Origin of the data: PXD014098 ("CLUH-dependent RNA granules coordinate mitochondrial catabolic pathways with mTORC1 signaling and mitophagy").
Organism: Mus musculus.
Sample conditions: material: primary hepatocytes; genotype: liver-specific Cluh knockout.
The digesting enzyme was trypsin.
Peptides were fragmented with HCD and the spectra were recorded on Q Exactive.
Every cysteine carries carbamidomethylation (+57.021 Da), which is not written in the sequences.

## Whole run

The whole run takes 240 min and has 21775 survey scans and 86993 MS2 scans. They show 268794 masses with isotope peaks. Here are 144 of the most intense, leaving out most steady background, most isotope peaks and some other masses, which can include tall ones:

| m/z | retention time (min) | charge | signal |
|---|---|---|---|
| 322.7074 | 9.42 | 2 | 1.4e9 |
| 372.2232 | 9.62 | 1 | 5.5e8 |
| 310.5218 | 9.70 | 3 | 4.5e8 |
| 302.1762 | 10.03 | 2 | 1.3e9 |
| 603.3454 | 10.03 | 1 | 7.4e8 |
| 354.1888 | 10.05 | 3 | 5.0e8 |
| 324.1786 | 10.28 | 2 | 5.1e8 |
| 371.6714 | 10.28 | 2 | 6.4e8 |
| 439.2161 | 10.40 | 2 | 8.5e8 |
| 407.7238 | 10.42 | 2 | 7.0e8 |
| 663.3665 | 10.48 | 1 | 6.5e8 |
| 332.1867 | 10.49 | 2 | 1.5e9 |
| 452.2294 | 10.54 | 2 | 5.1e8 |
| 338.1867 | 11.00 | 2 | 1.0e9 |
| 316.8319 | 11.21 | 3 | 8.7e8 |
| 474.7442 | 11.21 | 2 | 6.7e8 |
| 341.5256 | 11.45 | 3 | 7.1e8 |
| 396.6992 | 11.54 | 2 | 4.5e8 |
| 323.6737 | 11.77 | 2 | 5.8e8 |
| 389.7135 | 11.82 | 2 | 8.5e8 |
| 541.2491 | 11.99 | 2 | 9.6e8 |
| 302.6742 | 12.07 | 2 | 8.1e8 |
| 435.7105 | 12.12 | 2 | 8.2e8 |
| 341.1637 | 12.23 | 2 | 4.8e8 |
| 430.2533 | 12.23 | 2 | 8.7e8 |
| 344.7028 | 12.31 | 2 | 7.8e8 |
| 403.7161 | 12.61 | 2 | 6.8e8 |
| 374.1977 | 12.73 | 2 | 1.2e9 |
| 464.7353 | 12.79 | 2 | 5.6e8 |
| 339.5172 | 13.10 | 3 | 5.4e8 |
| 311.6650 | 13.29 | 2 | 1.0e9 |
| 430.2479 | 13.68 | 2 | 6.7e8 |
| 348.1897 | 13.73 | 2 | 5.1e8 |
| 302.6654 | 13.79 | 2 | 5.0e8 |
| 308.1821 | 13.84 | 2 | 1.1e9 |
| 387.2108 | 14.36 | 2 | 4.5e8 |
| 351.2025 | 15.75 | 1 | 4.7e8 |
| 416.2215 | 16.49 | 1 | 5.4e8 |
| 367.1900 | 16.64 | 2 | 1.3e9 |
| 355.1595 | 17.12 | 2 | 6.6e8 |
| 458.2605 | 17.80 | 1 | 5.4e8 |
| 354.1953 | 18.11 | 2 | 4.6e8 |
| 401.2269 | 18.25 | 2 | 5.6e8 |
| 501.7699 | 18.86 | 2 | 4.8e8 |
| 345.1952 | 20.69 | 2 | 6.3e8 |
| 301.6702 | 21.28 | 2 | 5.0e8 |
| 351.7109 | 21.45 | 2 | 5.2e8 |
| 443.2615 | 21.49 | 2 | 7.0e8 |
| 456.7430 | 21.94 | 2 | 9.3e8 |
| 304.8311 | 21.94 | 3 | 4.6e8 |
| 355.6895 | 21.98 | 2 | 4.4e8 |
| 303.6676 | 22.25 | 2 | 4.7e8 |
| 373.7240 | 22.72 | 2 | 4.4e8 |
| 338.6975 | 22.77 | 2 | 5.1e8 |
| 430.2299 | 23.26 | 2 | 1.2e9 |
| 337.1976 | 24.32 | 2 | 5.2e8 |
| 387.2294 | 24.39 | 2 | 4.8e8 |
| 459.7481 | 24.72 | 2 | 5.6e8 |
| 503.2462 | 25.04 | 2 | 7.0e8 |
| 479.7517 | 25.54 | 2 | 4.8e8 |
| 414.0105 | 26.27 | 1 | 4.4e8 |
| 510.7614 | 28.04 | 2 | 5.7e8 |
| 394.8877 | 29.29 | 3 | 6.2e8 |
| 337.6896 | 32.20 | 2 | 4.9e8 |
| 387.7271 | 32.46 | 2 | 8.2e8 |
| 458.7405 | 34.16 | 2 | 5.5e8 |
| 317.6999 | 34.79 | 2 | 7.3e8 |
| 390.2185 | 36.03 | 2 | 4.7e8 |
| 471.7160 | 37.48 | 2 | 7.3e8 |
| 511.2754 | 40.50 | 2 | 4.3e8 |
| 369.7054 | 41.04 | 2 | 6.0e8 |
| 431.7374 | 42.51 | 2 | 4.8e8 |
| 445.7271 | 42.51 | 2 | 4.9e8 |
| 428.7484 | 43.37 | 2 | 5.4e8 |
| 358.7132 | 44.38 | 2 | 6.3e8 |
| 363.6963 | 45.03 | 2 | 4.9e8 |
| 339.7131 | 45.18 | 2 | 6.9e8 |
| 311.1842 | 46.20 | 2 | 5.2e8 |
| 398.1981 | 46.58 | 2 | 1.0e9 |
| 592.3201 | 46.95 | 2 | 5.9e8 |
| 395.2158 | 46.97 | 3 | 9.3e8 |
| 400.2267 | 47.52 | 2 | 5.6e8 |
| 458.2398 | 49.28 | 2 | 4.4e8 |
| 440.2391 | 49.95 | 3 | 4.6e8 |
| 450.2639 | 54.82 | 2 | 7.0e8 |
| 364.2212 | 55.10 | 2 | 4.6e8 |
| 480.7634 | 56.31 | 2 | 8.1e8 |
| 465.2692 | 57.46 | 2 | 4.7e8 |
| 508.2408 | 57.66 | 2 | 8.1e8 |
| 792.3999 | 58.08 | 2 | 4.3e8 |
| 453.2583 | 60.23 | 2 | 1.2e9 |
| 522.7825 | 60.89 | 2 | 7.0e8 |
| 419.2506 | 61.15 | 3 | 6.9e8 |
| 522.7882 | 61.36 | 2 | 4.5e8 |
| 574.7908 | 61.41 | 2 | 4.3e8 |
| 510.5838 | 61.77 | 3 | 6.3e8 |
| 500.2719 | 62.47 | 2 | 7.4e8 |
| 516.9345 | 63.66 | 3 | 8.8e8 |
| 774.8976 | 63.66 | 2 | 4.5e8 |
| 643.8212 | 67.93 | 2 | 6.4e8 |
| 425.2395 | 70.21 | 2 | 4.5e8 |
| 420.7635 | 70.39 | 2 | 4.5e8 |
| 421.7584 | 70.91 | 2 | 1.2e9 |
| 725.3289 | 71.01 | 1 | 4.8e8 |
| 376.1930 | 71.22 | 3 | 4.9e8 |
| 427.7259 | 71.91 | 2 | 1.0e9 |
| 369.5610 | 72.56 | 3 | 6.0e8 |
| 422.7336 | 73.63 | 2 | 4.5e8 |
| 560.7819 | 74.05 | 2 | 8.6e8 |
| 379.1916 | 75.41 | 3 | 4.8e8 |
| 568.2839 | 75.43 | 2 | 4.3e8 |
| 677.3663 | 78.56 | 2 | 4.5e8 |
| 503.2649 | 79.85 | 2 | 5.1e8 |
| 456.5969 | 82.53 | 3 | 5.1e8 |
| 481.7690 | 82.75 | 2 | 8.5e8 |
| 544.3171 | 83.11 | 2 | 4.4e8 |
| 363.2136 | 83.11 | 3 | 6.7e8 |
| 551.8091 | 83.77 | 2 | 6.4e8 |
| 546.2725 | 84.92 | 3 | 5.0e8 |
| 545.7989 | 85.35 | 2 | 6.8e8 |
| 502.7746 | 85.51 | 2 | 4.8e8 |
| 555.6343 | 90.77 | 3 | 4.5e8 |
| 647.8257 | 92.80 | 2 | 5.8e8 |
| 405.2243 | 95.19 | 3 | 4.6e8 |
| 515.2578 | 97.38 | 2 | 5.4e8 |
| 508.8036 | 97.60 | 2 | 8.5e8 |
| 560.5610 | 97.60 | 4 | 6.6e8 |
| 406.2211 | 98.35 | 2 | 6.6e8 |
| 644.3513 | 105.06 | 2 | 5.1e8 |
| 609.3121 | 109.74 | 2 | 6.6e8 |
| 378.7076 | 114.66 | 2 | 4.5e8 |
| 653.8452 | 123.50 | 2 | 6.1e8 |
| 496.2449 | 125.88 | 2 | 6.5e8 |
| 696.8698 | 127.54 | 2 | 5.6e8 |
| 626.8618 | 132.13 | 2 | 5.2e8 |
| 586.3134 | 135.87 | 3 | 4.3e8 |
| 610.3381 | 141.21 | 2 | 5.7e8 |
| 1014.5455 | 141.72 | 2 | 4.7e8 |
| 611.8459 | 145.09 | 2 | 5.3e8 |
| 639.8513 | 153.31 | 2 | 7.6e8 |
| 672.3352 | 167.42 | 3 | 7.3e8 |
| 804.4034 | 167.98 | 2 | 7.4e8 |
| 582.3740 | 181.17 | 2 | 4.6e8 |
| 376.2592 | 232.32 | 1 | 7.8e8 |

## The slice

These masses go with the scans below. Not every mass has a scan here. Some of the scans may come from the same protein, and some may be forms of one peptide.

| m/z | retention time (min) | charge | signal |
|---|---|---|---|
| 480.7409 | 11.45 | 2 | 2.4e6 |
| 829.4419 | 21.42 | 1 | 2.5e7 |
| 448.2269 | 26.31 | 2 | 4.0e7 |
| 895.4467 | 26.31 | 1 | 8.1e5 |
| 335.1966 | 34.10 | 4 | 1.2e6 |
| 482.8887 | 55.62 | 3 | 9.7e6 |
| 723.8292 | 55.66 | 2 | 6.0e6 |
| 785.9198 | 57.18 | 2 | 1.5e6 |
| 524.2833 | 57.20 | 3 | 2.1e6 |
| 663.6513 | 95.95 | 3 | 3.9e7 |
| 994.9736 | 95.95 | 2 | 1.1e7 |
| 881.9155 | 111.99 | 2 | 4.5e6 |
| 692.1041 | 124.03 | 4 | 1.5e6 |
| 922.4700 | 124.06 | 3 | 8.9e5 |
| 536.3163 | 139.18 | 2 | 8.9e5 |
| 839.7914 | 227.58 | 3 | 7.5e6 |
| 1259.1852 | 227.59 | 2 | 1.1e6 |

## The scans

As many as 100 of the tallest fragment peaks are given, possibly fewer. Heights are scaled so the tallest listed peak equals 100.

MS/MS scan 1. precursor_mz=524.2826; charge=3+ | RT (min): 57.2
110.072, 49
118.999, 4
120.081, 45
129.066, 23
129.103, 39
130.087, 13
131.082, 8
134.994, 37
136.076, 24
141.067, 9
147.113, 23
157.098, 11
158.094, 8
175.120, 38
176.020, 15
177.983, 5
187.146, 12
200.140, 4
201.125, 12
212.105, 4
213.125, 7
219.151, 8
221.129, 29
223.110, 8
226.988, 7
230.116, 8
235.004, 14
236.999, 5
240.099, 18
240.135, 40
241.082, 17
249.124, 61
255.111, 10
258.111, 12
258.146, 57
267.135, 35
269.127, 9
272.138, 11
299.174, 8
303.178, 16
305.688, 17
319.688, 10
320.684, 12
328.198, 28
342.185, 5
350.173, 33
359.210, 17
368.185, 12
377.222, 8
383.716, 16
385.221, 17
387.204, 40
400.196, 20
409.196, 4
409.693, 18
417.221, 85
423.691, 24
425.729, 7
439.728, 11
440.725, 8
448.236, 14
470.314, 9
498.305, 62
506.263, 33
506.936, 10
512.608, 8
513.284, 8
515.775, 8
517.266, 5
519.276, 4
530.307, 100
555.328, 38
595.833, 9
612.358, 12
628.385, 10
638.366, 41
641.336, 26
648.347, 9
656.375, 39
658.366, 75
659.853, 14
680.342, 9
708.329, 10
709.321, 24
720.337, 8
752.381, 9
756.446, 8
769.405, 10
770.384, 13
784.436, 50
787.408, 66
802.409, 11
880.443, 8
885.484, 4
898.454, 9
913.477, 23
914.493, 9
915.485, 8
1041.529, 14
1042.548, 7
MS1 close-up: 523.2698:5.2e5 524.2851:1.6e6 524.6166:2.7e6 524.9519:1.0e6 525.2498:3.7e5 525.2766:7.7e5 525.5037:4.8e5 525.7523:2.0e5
Ions assigned: 175.120 = y1, 303.178 = y2, 417.221 = y3, 530.307 = y4, 658.366 = y5, 787.408 = y6, 272.138 = b2, 385.221 = b3, 498.305 = b4, 555.328 = b5, 656.375 = b6, 784.436 = b7, 913.477 = b8, 1041.529 = b9, 158.094 = y1-NH3, 400.196 = y3-NH3, 513.284 = y4-NH3, 641.336 = y5-NH3, 769.405 = y6-H2O, 770.384 = y6-NH3, 255.111 = b2-NH3, 638.366 = b6-H2O, 319.688 = b6-H2O²⁺, 383.716 = b7-H2O²⁺, 448.236 = b8-H2O²⁺, 470.314 = a4, 628.385 = a6, 885.484 = a8, 212.105 = int(TQ-H2O), 230.116 = int(TQ), 240.099 = int(QE-H2O), 258.111 = int(QE)
Best hit: DRIIGTQEQLNQR
Est. probability: 99%
Lower-ranked matches: none close
Protein: Spectrin beta chain (Sptbn2, Q68FG2)

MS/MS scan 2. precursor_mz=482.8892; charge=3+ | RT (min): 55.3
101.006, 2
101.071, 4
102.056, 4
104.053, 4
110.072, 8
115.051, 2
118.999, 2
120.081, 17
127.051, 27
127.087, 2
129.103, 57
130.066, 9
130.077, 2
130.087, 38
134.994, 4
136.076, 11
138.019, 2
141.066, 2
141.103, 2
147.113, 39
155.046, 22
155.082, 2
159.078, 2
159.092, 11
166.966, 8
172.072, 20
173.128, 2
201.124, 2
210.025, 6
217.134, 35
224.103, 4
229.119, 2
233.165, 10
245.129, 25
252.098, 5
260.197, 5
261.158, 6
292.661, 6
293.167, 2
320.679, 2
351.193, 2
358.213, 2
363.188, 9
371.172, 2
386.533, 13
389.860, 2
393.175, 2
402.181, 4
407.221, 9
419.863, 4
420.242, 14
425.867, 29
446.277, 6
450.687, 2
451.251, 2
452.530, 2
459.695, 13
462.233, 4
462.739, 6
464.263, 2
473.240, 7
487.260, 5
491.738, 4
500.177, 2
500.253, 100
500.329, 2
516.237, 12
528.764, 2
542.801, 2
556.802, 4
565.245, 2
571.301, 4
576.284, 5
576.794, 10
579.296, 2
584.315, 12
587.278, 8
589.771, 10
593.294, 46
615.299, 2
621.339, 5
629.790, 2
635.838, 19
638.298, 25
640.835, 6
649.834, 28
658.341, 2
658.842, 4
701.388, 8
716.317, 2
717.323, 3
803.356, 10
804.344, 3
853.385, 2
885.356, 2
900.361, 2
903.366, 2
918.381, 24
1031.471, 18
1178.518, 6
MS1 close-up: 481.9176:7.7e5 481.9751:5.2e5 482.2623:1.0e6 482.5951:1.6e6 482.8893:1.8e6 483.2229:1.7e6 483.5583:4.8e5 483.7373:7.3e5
Ions assigned: 147.113 = y1, 363.188 = y3, 587.278 = y5, 716.317 = y6, 803.356 = y7, 402.181 = y7²⁺, 918.381 = y8, 459.695 = y8²⁺, 1031.471 = y9, 516.237 = y9²⁺, 589.771 = y10²⁺, 638.298 = y11²⁺, 425.867 = y11³⁺, 172.072 = b2, 129.103 = y1-H2O, 130.087 = y1-NH3, 130.066 = y2-NH3²⁺, 393.175 = y7-H2O²⁺, 450.687 = y8-H2O²⁺, 629.790 = y11-NH3²⁺, 155.046 = b2-NH3, 252.098 = b3-NH3, 201.124 = int(LD-CO), 217.134 = int(PF-CO), 229.119 = int(LD), 233.165 = int(FL-CO), 245.129 = int(PF), 261.158 = int(FL), 358.213 = int(PFL), 473.240 = int(PFLD), 102.056 = E immonium, 110.072 = H immonium, 120.081 = F immonium
Best hit: GNPFLDSESHSEK
Est. probability: 99%
Lower-ranked matches: none close
Protein: Monocyte differentiation antigen CD14 (Cd14, P10810)

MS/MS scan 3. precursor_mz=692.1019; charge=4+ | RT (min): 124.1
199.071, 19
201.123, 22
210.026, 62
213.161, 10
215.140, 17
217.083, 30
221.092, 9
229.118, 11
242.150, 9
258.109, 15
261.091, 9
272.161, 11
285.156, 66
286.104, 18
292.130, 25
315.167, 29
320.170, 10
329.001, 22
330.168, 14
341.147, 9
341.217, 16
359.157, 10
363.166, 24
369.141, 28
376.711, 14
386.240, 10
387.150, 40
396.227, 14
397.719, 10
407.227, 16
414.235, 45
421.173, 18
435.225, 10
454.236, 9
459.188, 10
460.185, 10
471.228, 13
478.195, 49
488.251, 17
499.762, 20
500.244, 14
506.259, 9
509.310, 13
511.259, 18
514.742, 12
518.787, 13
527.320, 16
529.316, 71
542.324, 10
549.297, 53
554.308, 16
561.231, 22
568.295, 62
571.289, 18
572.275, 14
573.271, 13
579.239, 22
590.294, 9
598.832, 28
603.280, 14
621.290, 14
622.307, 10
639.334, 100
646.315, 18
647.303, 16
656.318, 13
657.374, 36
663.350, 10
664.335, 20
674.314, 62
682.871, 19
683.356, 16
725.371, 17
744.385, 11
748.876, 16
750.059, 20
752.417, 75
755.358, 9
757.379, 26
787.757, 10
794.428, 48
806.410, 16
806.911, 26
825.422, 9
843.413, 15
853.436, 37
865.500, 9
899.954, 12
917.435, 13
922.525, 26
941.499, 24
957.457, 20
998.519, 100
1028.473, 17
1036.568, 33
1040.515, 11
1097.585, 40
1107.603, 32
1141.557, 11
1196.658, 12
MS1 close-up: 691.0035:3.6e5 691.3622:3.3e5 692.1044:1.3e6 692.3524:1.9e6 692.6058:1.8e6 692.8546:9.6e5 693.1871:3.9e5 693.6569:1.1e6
Ions assigned: 568.295 = y6, 639.334 = y7, 320.170 = y7²⁺, 752.417 = y8, 376.711 = y8²⁺, 865.500 = y9, 922.525 = y10, 1036.568 = y11, 518.787 = y11²⁺, 1107.603 = y12, 554.308 = y12²⁺, 750.059 = y23³⁺, 787.757 = y24³⁺, 663.350 = y27⁴⁺, 217.083 = b2, 622.307 = y7-NH3, 199.071 = b2-H2O, 286.104 = b3-H2O, 387.150 = b4-H2O, 242.150 = int(IAG), 272.161 = int(TIG), 285.156 = int(NGL), 500.244 = int(ERVD)
Best hit: DTSTIGQERVDSANALANGLIAGGHAAR
Est. probability: 90%
Lower-ranked matches: none close
Protein: Spectrin beta chain (Sptbn2, Q68FG2)

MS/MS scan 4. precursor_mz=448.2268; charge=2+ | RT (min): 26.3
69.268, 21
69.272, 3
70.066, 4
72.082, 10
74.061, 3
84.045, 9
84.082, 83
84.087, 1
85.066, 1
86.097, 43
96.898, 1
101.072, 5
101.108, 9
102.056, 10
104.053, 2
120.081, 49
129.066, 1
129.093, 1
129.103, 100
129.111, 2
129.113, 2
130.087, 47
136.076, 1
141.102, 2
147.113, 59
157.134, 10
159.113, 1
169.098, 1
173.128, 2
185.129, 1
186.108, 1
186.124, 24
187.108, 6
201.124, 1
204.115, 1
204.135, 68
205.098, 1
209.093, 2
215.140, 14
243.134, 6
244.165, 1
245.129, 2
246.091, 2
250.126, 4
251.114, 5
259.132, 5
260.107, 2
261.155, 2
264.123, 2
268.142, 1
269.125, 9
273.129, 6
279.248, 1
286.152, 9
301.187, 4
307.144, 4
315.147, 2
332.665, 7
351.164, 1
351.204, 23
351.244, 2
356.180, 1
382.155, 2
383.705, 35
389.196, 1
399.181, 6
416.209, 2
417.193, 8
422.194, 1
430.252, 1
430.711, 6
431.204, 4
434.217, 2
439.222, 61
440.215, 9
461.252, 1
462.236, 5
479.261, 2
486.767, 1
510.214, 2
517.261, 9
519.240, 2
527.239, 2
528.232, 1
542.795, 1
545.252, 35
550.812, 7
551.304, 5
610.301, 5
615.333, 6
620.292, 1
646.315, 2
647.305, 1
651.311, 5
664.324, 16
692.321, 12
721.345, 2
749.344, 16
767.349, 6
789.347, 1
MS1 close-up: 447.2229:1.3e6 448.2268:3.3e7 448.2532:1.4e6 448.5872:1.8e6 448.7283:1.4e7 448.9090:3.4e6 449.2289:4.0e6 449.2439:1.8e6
Ions assigned: 147.113 = y1, 204.135 = y2, 351.204 = y3, 479.261 = y4, 610.301 = y5, 383.705 = y6²⁺, 286.152 = b2, 417.193 = b3, 545.252 = b4, 273.129 = b4²⁺, 692.321 = b5, 749.344 = b6, 129.103 = y1-H2O, 130.087 = y1-NH3, 186.124 = y2-H2O, 187.108 = y2-NH3, 461.252 = y4-H2O, 462.236 = y4-NH3, 268.142 = b2-H2O, 269.125 = b2-NH3, 399.181 = b3-H2O, 527.239 = b4-H2O, 264.123 = b4-H2O²⁺, 102.056 = a1, 389.196 = a3, 664.324 = a5, 721.345 = a6, 439.222 = precursor-H2O²⁺, 205.098 = int(FG), 260.107 = int(MQ), 416.209 = int(RMQ), 84.045 = E-H2O immonium, 84.082 = K-NH3 immonium, 101.072 = Q immonium, 101.108 = K immonium, 104.053 = M immonium, 120.081 = F immonium, 129.113 = R immonium
Best hit: ERMQFGK
Est. probability: 99%
Lower-ranked matches: none close
Protein: Short/branched chain specific acyl-CoA dehydrogenase, mitochondrial (Acadsb, Q9DBL1)

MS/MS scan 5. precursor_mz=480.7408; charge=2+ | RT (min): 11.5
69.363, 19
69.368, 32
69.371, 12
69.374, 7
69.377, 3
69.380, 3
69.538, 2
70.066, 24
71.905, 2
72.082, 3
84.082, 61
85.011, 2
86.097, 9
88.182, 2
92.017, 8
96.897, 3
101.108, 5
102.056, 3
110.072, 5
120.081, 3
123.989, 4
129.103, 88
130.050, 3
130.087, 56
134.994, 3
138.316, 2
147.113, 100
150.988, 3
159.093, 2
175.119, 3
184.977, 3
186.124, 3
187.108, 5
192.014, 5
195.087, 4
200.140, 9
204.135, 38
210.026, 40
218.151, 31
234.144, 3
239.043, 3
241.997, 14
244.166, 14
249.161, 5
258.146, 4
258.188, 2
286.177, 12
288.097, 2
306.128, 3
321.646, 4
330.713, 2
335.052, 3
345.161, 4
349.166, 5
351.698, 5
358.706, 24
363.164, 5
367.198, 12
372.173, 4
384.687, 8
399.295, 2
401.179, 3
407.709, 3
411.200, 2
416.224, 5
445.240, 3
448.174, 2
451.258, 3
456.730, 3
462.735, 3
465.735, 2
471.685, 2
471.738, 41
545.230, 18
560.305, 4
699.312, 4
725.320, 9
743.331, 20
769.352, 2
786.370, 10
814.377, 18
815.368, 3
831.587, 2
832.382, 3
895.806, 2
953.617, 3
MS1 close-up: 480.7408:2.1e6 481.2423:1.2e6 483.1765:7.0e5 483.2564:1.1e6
Ions assigned: 147.113 = y1, 218.151 = y2, 560.305 = y6, 358.706 = y7²⁺, 416.224 = y8²⁺, 130.050 = b1, 401.179 = b3, 545.230 = b5, 321.646 = b6²⁺, 743.331 = b7, 372.173 = b7²⁺, 814.377 = b8, 129.103 = y1-H2O, 130.087 = y1-NH3, 200.140 = y2-H2O, 407.709 = y8-NH3²⁺, 725.320 = b7-H2O, 363.164 = b7-H2O²⁺, 102.056 = a1, 786.370 = a8, 471.738 = precursor-H2O²⁺, 70.066 = P immonium, 84.082 = K-NH3 immonium, 101.108 = K immonium
Best hit: (+42.01)-SDRSGPTAK
Est. probability: 99%
Lower-ranked matches: none close
Protein: Protein PRRC2A (Prrc2a, Q7TSC1)

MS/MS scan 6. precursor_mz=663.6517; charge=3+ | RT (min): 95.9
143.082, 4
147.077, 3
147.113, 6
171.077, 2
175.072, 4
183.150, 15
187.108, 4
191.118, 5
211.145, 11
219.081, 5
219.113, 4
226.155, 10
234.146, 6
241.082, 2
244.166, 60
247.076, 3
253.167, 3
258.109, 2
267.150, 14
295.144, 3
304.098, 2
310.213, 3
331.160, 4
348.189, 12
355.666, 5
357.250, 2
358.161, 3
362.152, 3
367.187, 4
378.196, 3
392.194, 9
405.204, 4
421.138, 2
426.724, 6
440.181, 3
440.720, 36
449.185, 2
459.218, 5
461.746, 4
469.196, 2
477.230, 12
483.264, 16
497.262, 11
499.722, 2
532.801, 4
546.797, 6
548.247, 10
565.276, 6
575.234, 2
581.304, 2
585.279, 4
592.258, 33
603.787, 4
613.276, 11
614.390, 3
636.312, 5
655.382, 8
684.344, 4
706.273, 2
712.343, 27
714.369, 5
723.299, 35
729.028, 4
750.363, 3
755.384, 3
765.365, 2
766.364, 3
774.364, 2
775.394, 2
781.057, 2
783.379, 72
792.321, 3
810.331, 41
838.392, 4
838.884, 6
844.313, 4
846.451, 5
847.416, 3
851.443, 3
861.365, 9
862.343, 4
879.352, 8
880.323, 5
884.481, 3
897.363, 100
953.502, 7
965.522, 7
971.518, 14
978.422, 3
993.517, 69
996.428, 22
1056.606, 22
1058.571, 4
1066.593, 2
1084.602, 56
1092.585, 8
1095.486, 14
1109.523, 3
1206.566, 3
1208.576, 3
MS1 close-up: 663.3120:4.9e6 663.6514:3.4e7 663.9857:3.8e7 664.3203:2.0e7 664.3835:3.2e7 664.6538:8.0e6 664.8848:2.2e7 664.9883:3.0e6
Ions assigned: 147.113 = y1, 234.146 = y2, 348.189 = y3, 477.230 = y4, 592.258 = y5, 723.299 = y6, 362.152 = y6²⁺, 810.331 = y7, 897.363 = y8, 449.185 = y8²⁺, 996.428 = y9, 1109.523 = y10, 1206.566 = y11, 603.787 = y11²⁺, 219.113 = b2, 613.276 = b5, 712.343 = b6, 783.379 = b7, 392.194 = b7²⁺, 440.720 = b8²⁺, 993.517 = b9, 497.262 = b9²⁺, 1092.585 = b10, 546.797 = b10²⁺, 331.160 = y3-NH3, 459.218 = y4-H2O, 575.234 = y5-NH3, 706.273 = y6-NH3, 792.321 = y7-H2O, 879.352 = y8-H2O, 440.181 = y8-H2O²⁺, 978.422 = y9-H2O, 765.365 = b7-H2O, 581.304 = b11-H2O²⁺, 191.118 = a2, 585.279 = a5, 684.344 = a6, 755.384 = a7, 965.522 = a9, 147.077 = int(SS-CO), 175.072 = int(SS), 183.150 = int(PL-CO), 187.108 = int(VS), 211.145 = int(PL), 219.081 = int(SM), 247.076 = int(MD), 258.109 = int(QE), 310.213 = int(PLV), 421.138 = int(SSMD)
Best hit: FAQEHVAPLVSSMDENSK
Est. probability: 99%
Lower-ranked matches: none close
Protein: Short/branched chain specific acyl-CoA dehydrogenase, mitochondrial (Acadsb, Q9DBL1)
Likely interfering peptide: LRVESELGSLPK (2+), giving 244.166 = y2, 357.250 = y3, 614.390 = y6, 884.481 = b8, 971.518 = b9, 1058.571 = y10, 1084.602 = b10

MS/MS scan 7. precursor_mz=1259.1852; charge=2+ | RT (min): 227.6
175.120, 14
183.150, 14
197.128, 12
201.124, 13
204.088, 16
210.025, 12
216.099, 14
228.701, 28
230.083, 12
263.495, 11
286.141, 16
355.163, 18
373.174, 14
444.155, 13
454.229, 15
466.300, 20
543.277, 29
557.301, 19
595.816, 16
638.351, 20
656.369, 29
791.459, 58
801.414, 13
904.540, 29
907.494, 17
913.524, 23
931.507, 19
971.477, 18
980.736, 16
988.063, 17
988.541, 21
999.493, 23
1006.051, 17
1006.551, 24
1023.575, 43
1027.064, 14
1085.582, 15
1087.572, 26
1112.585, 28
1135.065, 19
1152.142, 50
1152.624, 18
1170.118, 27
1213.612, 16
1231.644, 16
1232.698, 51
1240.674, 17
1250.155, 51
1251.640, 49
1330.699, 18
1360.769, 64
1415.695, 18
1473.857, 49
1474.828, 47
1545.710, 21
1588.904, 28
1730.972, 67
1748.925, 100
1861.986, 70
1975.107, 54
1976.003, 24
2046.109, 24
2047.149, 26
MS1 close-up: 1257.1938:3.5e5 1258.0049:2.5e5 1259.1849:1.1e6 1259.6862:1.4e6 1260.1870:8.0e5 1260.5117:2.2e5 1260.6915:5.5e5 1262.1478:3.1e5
Ions assigned: 791.459 = y6, 904.540 = y7, 1232.698 = y10, 1360.769 = y11, 1473.857 = y12, 1588.904 = y13, 1748.925 = y14, 1861.986 = y15, 931.507 = y15²⁺, 1975.107 = y16, 988.063 = y16²⁺, 2046.109 = y17, 1023.575 = y17²⁺, 1152.142 = y20²⁺, 286.141 = b3, 373.174 = b4, 543.277 = b6, 656.369 = b7, 355.163 = b4-H2O, 454.229 = b5-H2O, 638.351 = b7-H2O, 1250.155 = precursor-H2O²⁺, 216.099 = int(NT)
Best hit: VDASVALLCDIQNTIINNLFRK
Est. probability: 99%
Lower-ranked matches: none close
Protein: Short/branched chain specific acyl-CoA dehydrogenase, mitochondrial (Acadsb, Q9DBL1)

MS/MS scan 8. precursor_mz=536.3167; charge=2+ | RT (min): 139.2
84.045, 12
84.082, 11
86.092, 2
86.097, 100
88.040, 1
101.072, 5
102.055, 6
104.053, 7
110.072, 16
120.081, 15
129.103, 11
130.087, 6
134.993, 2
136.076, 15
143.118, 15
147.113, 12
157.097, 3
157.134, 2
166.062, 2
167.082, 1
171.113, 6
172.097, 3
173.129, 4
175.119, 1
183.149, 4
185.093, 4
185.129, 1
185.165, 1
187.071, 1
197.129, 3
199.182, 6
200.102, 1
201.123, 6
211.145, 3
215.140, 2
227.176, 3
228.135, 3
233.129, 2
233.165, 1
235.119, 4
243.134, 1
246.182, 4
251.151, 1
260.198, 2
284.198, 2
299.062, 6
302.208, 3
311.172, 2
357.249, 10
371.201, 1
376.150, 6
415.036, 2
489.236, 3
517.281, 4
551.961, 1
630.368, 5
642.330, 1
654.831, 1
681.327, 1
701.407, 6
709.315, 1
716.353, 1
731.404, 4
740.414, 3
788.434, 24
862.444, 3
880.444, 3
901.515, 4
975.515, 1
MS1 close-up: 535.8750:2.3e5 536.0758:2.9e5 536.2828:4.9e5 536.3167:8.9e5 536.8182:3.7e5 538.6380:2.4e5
Ions assigned: 147.113 = y1, 260.198 = y2, 357.249 = y3, 517.281 = y4, 630.368 = y5, 701.407 = y6, 788.434 = y7, 901.515 = y8, 171.113 = b2, 284.198 = b3, 129.103 = y1-H2O, 130.087 = y1-NH3, 143.118 = a2, 157.134 = int(AL-CO), 173.129 = int(IS-CO), 183.149 = int(PL-CO), 185.129 = int(AL), 199.182 = int(LI-CO), 201.123 = int(IS), 211.145 = int(PL), 227.176 = int(LI), 84.082 = K-NH3 immonium, 86.097 = L/I immonium
Best hit: GLISALCPLK
Est. probability: 99%
Lower-ranked matches: none close
Protein: Monocyte differentiation antigen CD14 (Cd14, P10810)

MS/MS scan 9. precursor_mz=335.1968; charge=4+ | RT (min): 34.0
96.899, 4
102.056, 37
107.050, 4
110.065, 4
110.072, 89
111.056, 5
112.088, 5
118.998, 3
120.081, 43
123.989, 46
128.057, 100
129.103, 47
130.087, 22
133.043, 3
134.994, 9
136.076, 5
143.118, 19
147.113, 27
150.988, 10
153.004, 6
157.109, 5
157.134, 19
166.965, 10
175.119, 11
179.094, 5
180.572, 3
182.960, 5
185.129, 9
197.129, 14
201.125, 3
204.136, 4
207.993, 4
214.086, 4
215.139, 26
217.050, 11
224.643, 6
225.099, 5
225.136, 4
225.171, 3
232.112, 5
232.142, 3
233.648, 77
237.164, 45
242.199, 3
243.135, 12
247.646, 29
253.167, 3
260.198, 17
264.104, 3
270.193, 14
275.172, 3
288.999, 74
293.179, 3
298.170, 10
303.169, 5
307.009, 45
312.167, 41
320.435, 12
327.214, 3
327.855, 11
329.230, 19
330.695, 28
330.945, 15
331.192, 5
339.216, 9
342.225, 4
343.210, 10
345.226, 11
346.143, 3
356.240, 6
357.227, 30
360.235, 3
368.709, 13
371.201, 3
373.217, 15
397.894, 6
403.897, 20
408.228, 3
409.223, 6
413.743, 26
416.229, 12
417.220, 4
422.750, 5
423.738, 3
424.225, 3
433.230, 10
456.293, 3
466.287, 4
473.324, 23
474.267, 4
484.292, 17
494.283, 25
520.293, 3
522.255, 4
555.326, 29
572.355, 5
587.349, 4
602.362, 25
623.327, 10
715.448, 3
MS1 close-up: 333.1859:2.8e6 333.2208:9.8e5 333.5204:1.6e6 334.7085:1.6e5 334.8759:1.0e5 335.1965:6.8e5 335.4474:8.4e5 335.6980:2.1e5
Ions assigned: 147.113 = y1, 204.136 = y2, 360.235 = y3, 473.324 = y4, 237.164 = y4²⁺, 602.362 = y5, 715.448 = y6, 422.750 = y7²⁺, 327.855 = y8³⁺, 270.193 = b2, 357.227 = b3, 494.283 = b4, 247.646 = b4²⁺, 623.327 = b5, 312.167 = b5²⁺, 368.709 = b6²⁺, 433.230 = b7²⁺, 397.894 = b10³⁺, 129.103 = y1-H2O, 130.087 = y1-NH3, 342.225 = y3-H2O, 343.210 = y3-NH3, 456.293 = y4-NH3, 413.743 = y7-H2O²⁺, 253.167 = b2-NH3, 339.216 = b3-H2O, 424.225 = b7-H2O²⁺, 242.199 = a2, 329.230 = a3, 466.287 = a4, 330.695 = precursor-H2O⁴⁺, 330.945 = precursor-NH3⁴⁺, 327.214 = int(LRG), 102.056 = E immonium, 110.072 = H immonium, 112.088 = R-NH3 immonium
Best hit: RLSHELELRGK
Est. probability: 99%
Lower-ranked matches: none close
Protein: Spectrin beta chain (Sptbn2, Q68FG2)

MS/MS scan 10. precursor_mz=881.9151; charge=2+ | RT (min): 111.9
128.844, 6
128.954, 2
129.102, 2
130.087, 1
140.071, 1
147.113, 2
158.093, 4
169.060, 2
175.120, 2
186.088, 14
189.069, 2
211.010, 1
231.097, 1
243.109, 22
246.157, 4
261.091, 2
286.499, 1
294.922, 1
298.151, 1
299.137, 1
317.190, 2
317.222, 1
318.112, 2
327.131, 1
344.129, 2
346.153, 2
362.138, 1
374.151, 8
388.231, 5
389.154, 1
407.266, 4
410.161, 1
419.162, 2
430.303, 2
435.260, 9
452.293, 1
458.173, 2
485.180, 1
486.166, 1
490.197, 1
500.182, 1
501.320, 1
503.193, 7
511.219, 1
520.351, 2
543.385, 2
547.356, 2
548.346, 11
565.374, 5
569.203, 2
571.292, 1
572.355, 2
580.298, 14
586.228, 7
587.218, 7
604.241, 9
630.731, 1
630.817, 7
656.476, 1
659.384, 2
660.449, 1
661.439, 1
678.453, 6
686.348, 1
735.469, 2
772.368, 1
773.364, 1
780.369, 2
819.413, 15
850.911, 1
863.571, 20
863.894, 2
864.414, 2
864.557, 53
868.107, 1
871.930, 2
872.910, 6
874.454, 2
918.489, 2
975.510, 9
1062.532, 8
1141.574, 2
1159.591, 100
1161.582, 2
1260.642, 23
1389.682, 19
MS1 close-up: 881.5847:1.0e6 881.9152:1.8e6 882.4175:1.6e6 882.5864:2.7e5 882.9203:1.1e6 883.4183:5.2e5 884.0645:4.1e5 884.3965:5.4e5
Ions assigned: 175.120 = y1, 246.157 = y2, 317.190 = y3, 388.231 = y4, 501.320 = y5, 572.355 = y6, 659.384 = y7, 819.413 = y8, 918.489 = y9, 975.510 = y10, 1062.532 = y11, 1159.591 = y12, 580.298 = y12²⁺, 1260.642 = y13, 630.817 = y13²⁺, 1389.682 = y14, 186.088 = b2, 243.109 = b3, 374.151 = b4, 503.193 = b5, 604.241 = b6, 1141.574 = y12-H2O, 571.292 = y12-H2O²⁺, 686.348 = y14-H2O²⁺, 780.369 = y16-H2O²⁺, 169.060 = b2-NH3, 485.180 = b5-H2O, 486.166 = b5-NH3, 586.228 = b6-H2O, 587.218 = b6-NH3, 158.093 = a2, 346.153 = a4, 872.910 = precursor-H2O²⁺, 189.069 = int(GM), 231.097 = int(ET), 261.091 = int(ME), 318.112 = int(GME), 344.129 = int(MET-H2O), 362.138 = int(MET), 419.162 = int(GMET)
Best hit: NAGMETPSGVCSALAAAR
Est. probability: 99%
Lower-ranked matches: none close
Protein: Monocyte differentiation antigen CD14 (Cd14, P10810)

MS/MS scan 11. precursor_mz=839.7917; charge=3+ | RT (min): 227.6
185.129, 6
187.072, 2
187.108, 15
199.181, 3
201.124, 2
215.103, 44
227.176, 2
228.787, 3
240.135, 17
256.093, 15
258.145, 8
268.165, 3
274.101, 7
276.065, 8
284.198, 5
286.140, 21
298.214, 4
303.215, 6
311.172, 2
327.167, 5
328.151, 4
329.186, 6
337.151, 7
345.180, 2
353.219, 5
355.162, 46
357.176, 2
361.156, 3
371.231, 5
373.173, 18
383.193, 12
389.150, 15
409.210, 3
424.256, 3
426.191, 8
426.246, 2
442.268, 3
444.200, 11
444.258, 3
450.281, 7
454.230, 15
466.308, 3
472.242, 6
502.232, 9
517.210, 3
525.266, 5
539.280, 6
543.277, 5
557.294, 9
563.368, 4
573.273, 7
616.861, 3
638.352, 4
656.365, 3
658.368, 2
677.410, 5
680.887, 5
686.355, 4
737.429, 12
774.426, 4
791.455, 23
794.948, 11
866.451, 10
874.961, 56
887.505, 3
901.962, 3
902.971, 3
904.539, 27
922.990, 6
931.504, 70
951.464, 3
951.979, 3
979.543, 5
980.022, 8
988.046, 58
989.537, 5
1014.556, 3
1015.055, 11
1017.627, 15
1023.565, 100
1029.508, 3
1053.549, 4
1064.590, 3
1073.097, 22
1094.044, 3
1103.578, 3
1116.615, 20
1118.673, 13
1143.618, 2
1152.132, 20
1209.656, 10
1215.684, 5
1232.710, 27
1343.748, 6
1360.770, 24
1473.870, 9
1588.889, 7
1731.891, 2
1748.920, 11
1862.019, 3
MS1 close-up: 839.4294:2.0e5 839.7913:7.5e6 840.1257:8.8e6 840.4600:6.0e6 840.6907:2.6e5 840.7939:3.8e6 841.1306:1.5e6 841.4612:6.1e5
Same neutral mass as scan 7, in a different charge state and at about the same time. Recurring here: that scan's y12, y13, y14, y15, y15²⁺, y16²⁺, y17²⁺ and y20²⁺.
Ions assigned: 303.215 = y2, 450.281 = y3, 563.368 = y4, 677.410 = y5, 791.455 = y6, 904.539 = y7, 1017.627 = y8, 1118.673 = y9, 1232.710 = y10, 616.861 = y10²⁺, 1360.770 = y11, 680.887 = y11²⁺, 1473.870 = y12, 737.429 = y12²⁺, 1588.889 = y13, 794.948 = y13²⁺, 1748.920 = y14, 874.961 = y14²⁺, 1862.019 = y15, 931.504 = y15²⁺, 988.046 = y16²⁺, 1023.565 = y17²⁺, 1073.097 = y18²⁺, 1116.615 = y19²⁺, 1152.132 = y20²⁺, 1209.656 = y21²⁺, 215.103 = b2, 286.140 = b3, 373.173 = b4, 472.242 = b5, 543.277 = b6, 656.365 = b7, 774.426 = y6-NH3, 887.505 = y7-NH3, 444.258 = y7-NH3²⁺, 1215.684 = y10-NH3, 1343.748 = y11-NH3, 1731.891 = y14-NH3, 866.451 = y14-NH3²⁺, 922.990 = y15-NH3²⁺, 979.543 = y16-NH3²⁺, 1014.556 = y17-H2O²⁺, 1015.055 = y17-NH3²⁺, 1064.590 = y18-NH3²⁺, 1143.618 = y20-NH3²⁺, 355.162 = b4-H2O, 454.230 = b5-H2O, 525.266 = b6-H2O, 638.352 = b7-H2O, 187.108 = a2, 258.145 = a3, 345.180 = a4, 185.129 = int(AL), 187.072 = int(DA), 199.181 = int(LL-CO), 227.176 = int(LL), 276.065 = int(CD), 284.198 = int(VAL), 298.214 = int(ALL), 311.172 = int(NTI-H2O), 329.186 = int(NTI), 357.176 = int(DIQ), 371.231 = int(SVAL), 389.150 = int(LCD), 442.268 = int(NTII), 502.232 = int(LLCD), 517.210 = int(CDIQ)
Best hit: VDASVALLCDIQNTIINNLFRK
Est. probability: 99%
Lower-ranked matches: none close
Protein: Short/branched chain specific acyl-CoA dehydrogenase, mitochondrial (Acadsb, Q9DBL1)

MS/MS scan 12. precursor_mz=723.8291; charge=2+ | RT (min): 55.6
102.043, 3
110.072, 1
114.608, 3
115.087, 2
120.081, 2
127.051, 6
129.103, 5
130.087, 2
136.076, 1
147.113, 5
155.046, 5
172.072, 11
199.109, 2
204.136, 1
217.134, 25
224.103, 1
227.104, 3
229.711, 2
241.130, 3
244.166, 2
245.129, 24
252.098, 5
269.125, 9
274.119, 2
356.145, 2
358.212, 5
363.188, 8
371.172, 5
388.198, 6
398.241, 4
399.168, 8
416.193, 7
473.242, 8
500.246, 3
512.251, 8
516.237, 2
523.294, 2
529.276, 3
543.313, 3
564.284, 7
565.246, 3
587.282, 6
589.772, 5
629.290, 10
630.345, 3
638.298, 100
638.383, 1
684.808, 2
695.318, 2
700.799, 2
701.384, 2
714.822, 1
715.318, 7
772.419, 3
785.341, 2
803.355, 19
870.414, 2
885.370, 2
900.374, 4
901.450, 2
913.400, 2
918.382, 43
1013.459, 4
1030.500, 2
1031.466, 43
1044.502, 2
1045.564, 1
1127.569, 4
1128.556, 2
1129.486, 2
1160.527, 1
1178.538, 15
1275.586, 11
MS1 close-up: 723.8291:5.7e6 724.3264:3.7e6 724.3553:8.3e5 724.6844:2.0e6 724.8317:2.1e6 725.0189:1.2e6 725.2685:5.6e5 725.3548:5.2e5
Same neutral mass as scan 2, in a different charge state and at about the same time. The peaks in common include that scan's y3, y5, y7, y8, y9, y9²⁺, y10²⁺ and y11²⁺.
Ions assigned: 147.113 = y1, 363.188 = y3, 500.246 = y4, 587.282 = y5, 803.355 = y7, 918.382 = y8, 1031.466 = y9, 516.237 = y9²⁺, 1178.538 = y10, 589.772 = y10²⁺, 1275.586 = y11, 638.298 = y11²⁺, 695.318 = y12²⁺, 172.072 = b2, 269.125 = b3, 416.193 = b4, 529.276 = b5, 129.103 = y1-H2O, 130.087 = y1-NH3, 785.341 = y7-H2O, 900.374 = y8-H2O, 1013.459 = y9-H2O, 1160.527 = y10-H2O, 629.290 = y11-H2O²⁺, 155.046 = b2-NH3, 252.098 = b3-NH3, 399.168 = b4-NH3, 512.251 = b5-NH3, 241.130 = a3, 388.198 = a4, 714.822 = precursor-H2O²⁺, 715.318 = precursor-NH3²⁺, 217.134 = int(PF-CO), 245.129 = int(PF), 358.212 = int(PFL), 473.242 = int(PFLD), 110.072 = H immonium, 120.081 = F immonium
Best hit: GNPFLDSESHSEK
Est. probability: 99%
Lower-ranked matches: none close
Protein: Monocyte differentiation antigen CD14 (Cd14, P10810)

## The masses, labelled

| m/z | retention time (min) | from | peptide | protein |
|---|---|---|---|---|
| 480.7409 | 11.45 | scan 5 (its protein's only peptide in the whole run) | (+42.01)-SDRSGPTAK | Prrc2a (rests on one peptide) |
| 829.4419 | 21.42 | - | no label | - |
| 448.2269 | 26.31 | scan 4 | ERMQFGK | Acadsb |
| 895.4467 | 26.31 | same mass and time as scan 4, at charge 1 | ERMQFGK | Acadsb |
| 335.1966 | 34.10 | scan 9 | RLSHELELRGK | Sptbn2 |
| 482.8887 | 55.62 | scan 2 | GNPFLDSESHSEK | Cd14 |
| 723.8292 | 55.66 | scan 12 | GNPFLDSESHSEK | Cd14 |
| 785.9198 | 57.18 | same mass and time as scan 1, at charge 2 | DRIIGTQEQLNQR | Sptbn2 |
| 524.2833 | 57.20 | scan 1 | DRIIGTQEQLNQR | Sptbn2 |
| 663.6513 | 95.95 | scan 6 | FAQEHVAPLVSSMDENSK | Acadsb |
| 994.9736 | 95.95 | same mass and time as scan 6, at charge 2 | FAQEHVAPLVSSMDENSK | Acadsb |
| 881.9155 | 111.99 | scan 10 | NAGMETPSGVCSALAAAR | Cd14 |
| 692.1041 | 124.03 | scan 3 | DTSTIGQERVDSANALANGLIAGGHAAR | Sptbn2 |
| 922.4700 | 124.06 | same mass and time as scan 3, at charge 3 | DTSTIGQERVDSANALANGLIAGGHAAR | Sptbn2 |
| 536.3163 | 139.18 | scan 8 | GLISALCPLK | Cd14 |
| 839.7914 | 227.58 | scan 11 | VDASVALLCDIQNTIINNLFRK | Acadsb |
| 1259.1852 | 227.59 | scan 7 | VDASVALLCDIQNTIINNLFRK | Acadsb |

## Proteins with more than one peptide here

- Scans 1, 3 and 9: 3 peptides of Spectrin beta chain (Sptbn2, Q68FG2). These scans cover residues 927-939, 1572-1582 and 1742-1769 of its 2388 residues.
- Scans 2, 8, 10 and 12: 3 peptides of Monocyte differentiation antigen CD14 (Cd14, P10810). These scans cover residues 207-216, 227-244 and 322-334 of its 366 residues.
- Scans 4, 6, 7 and 11: 3 peptides of Short/branched chain specific acyl-CoA dehydrogenase, mitochondrial (Acadsb, Q9DBL1). These scans cover residues 71-88, 131-152 and 318-324 of its 432 residues.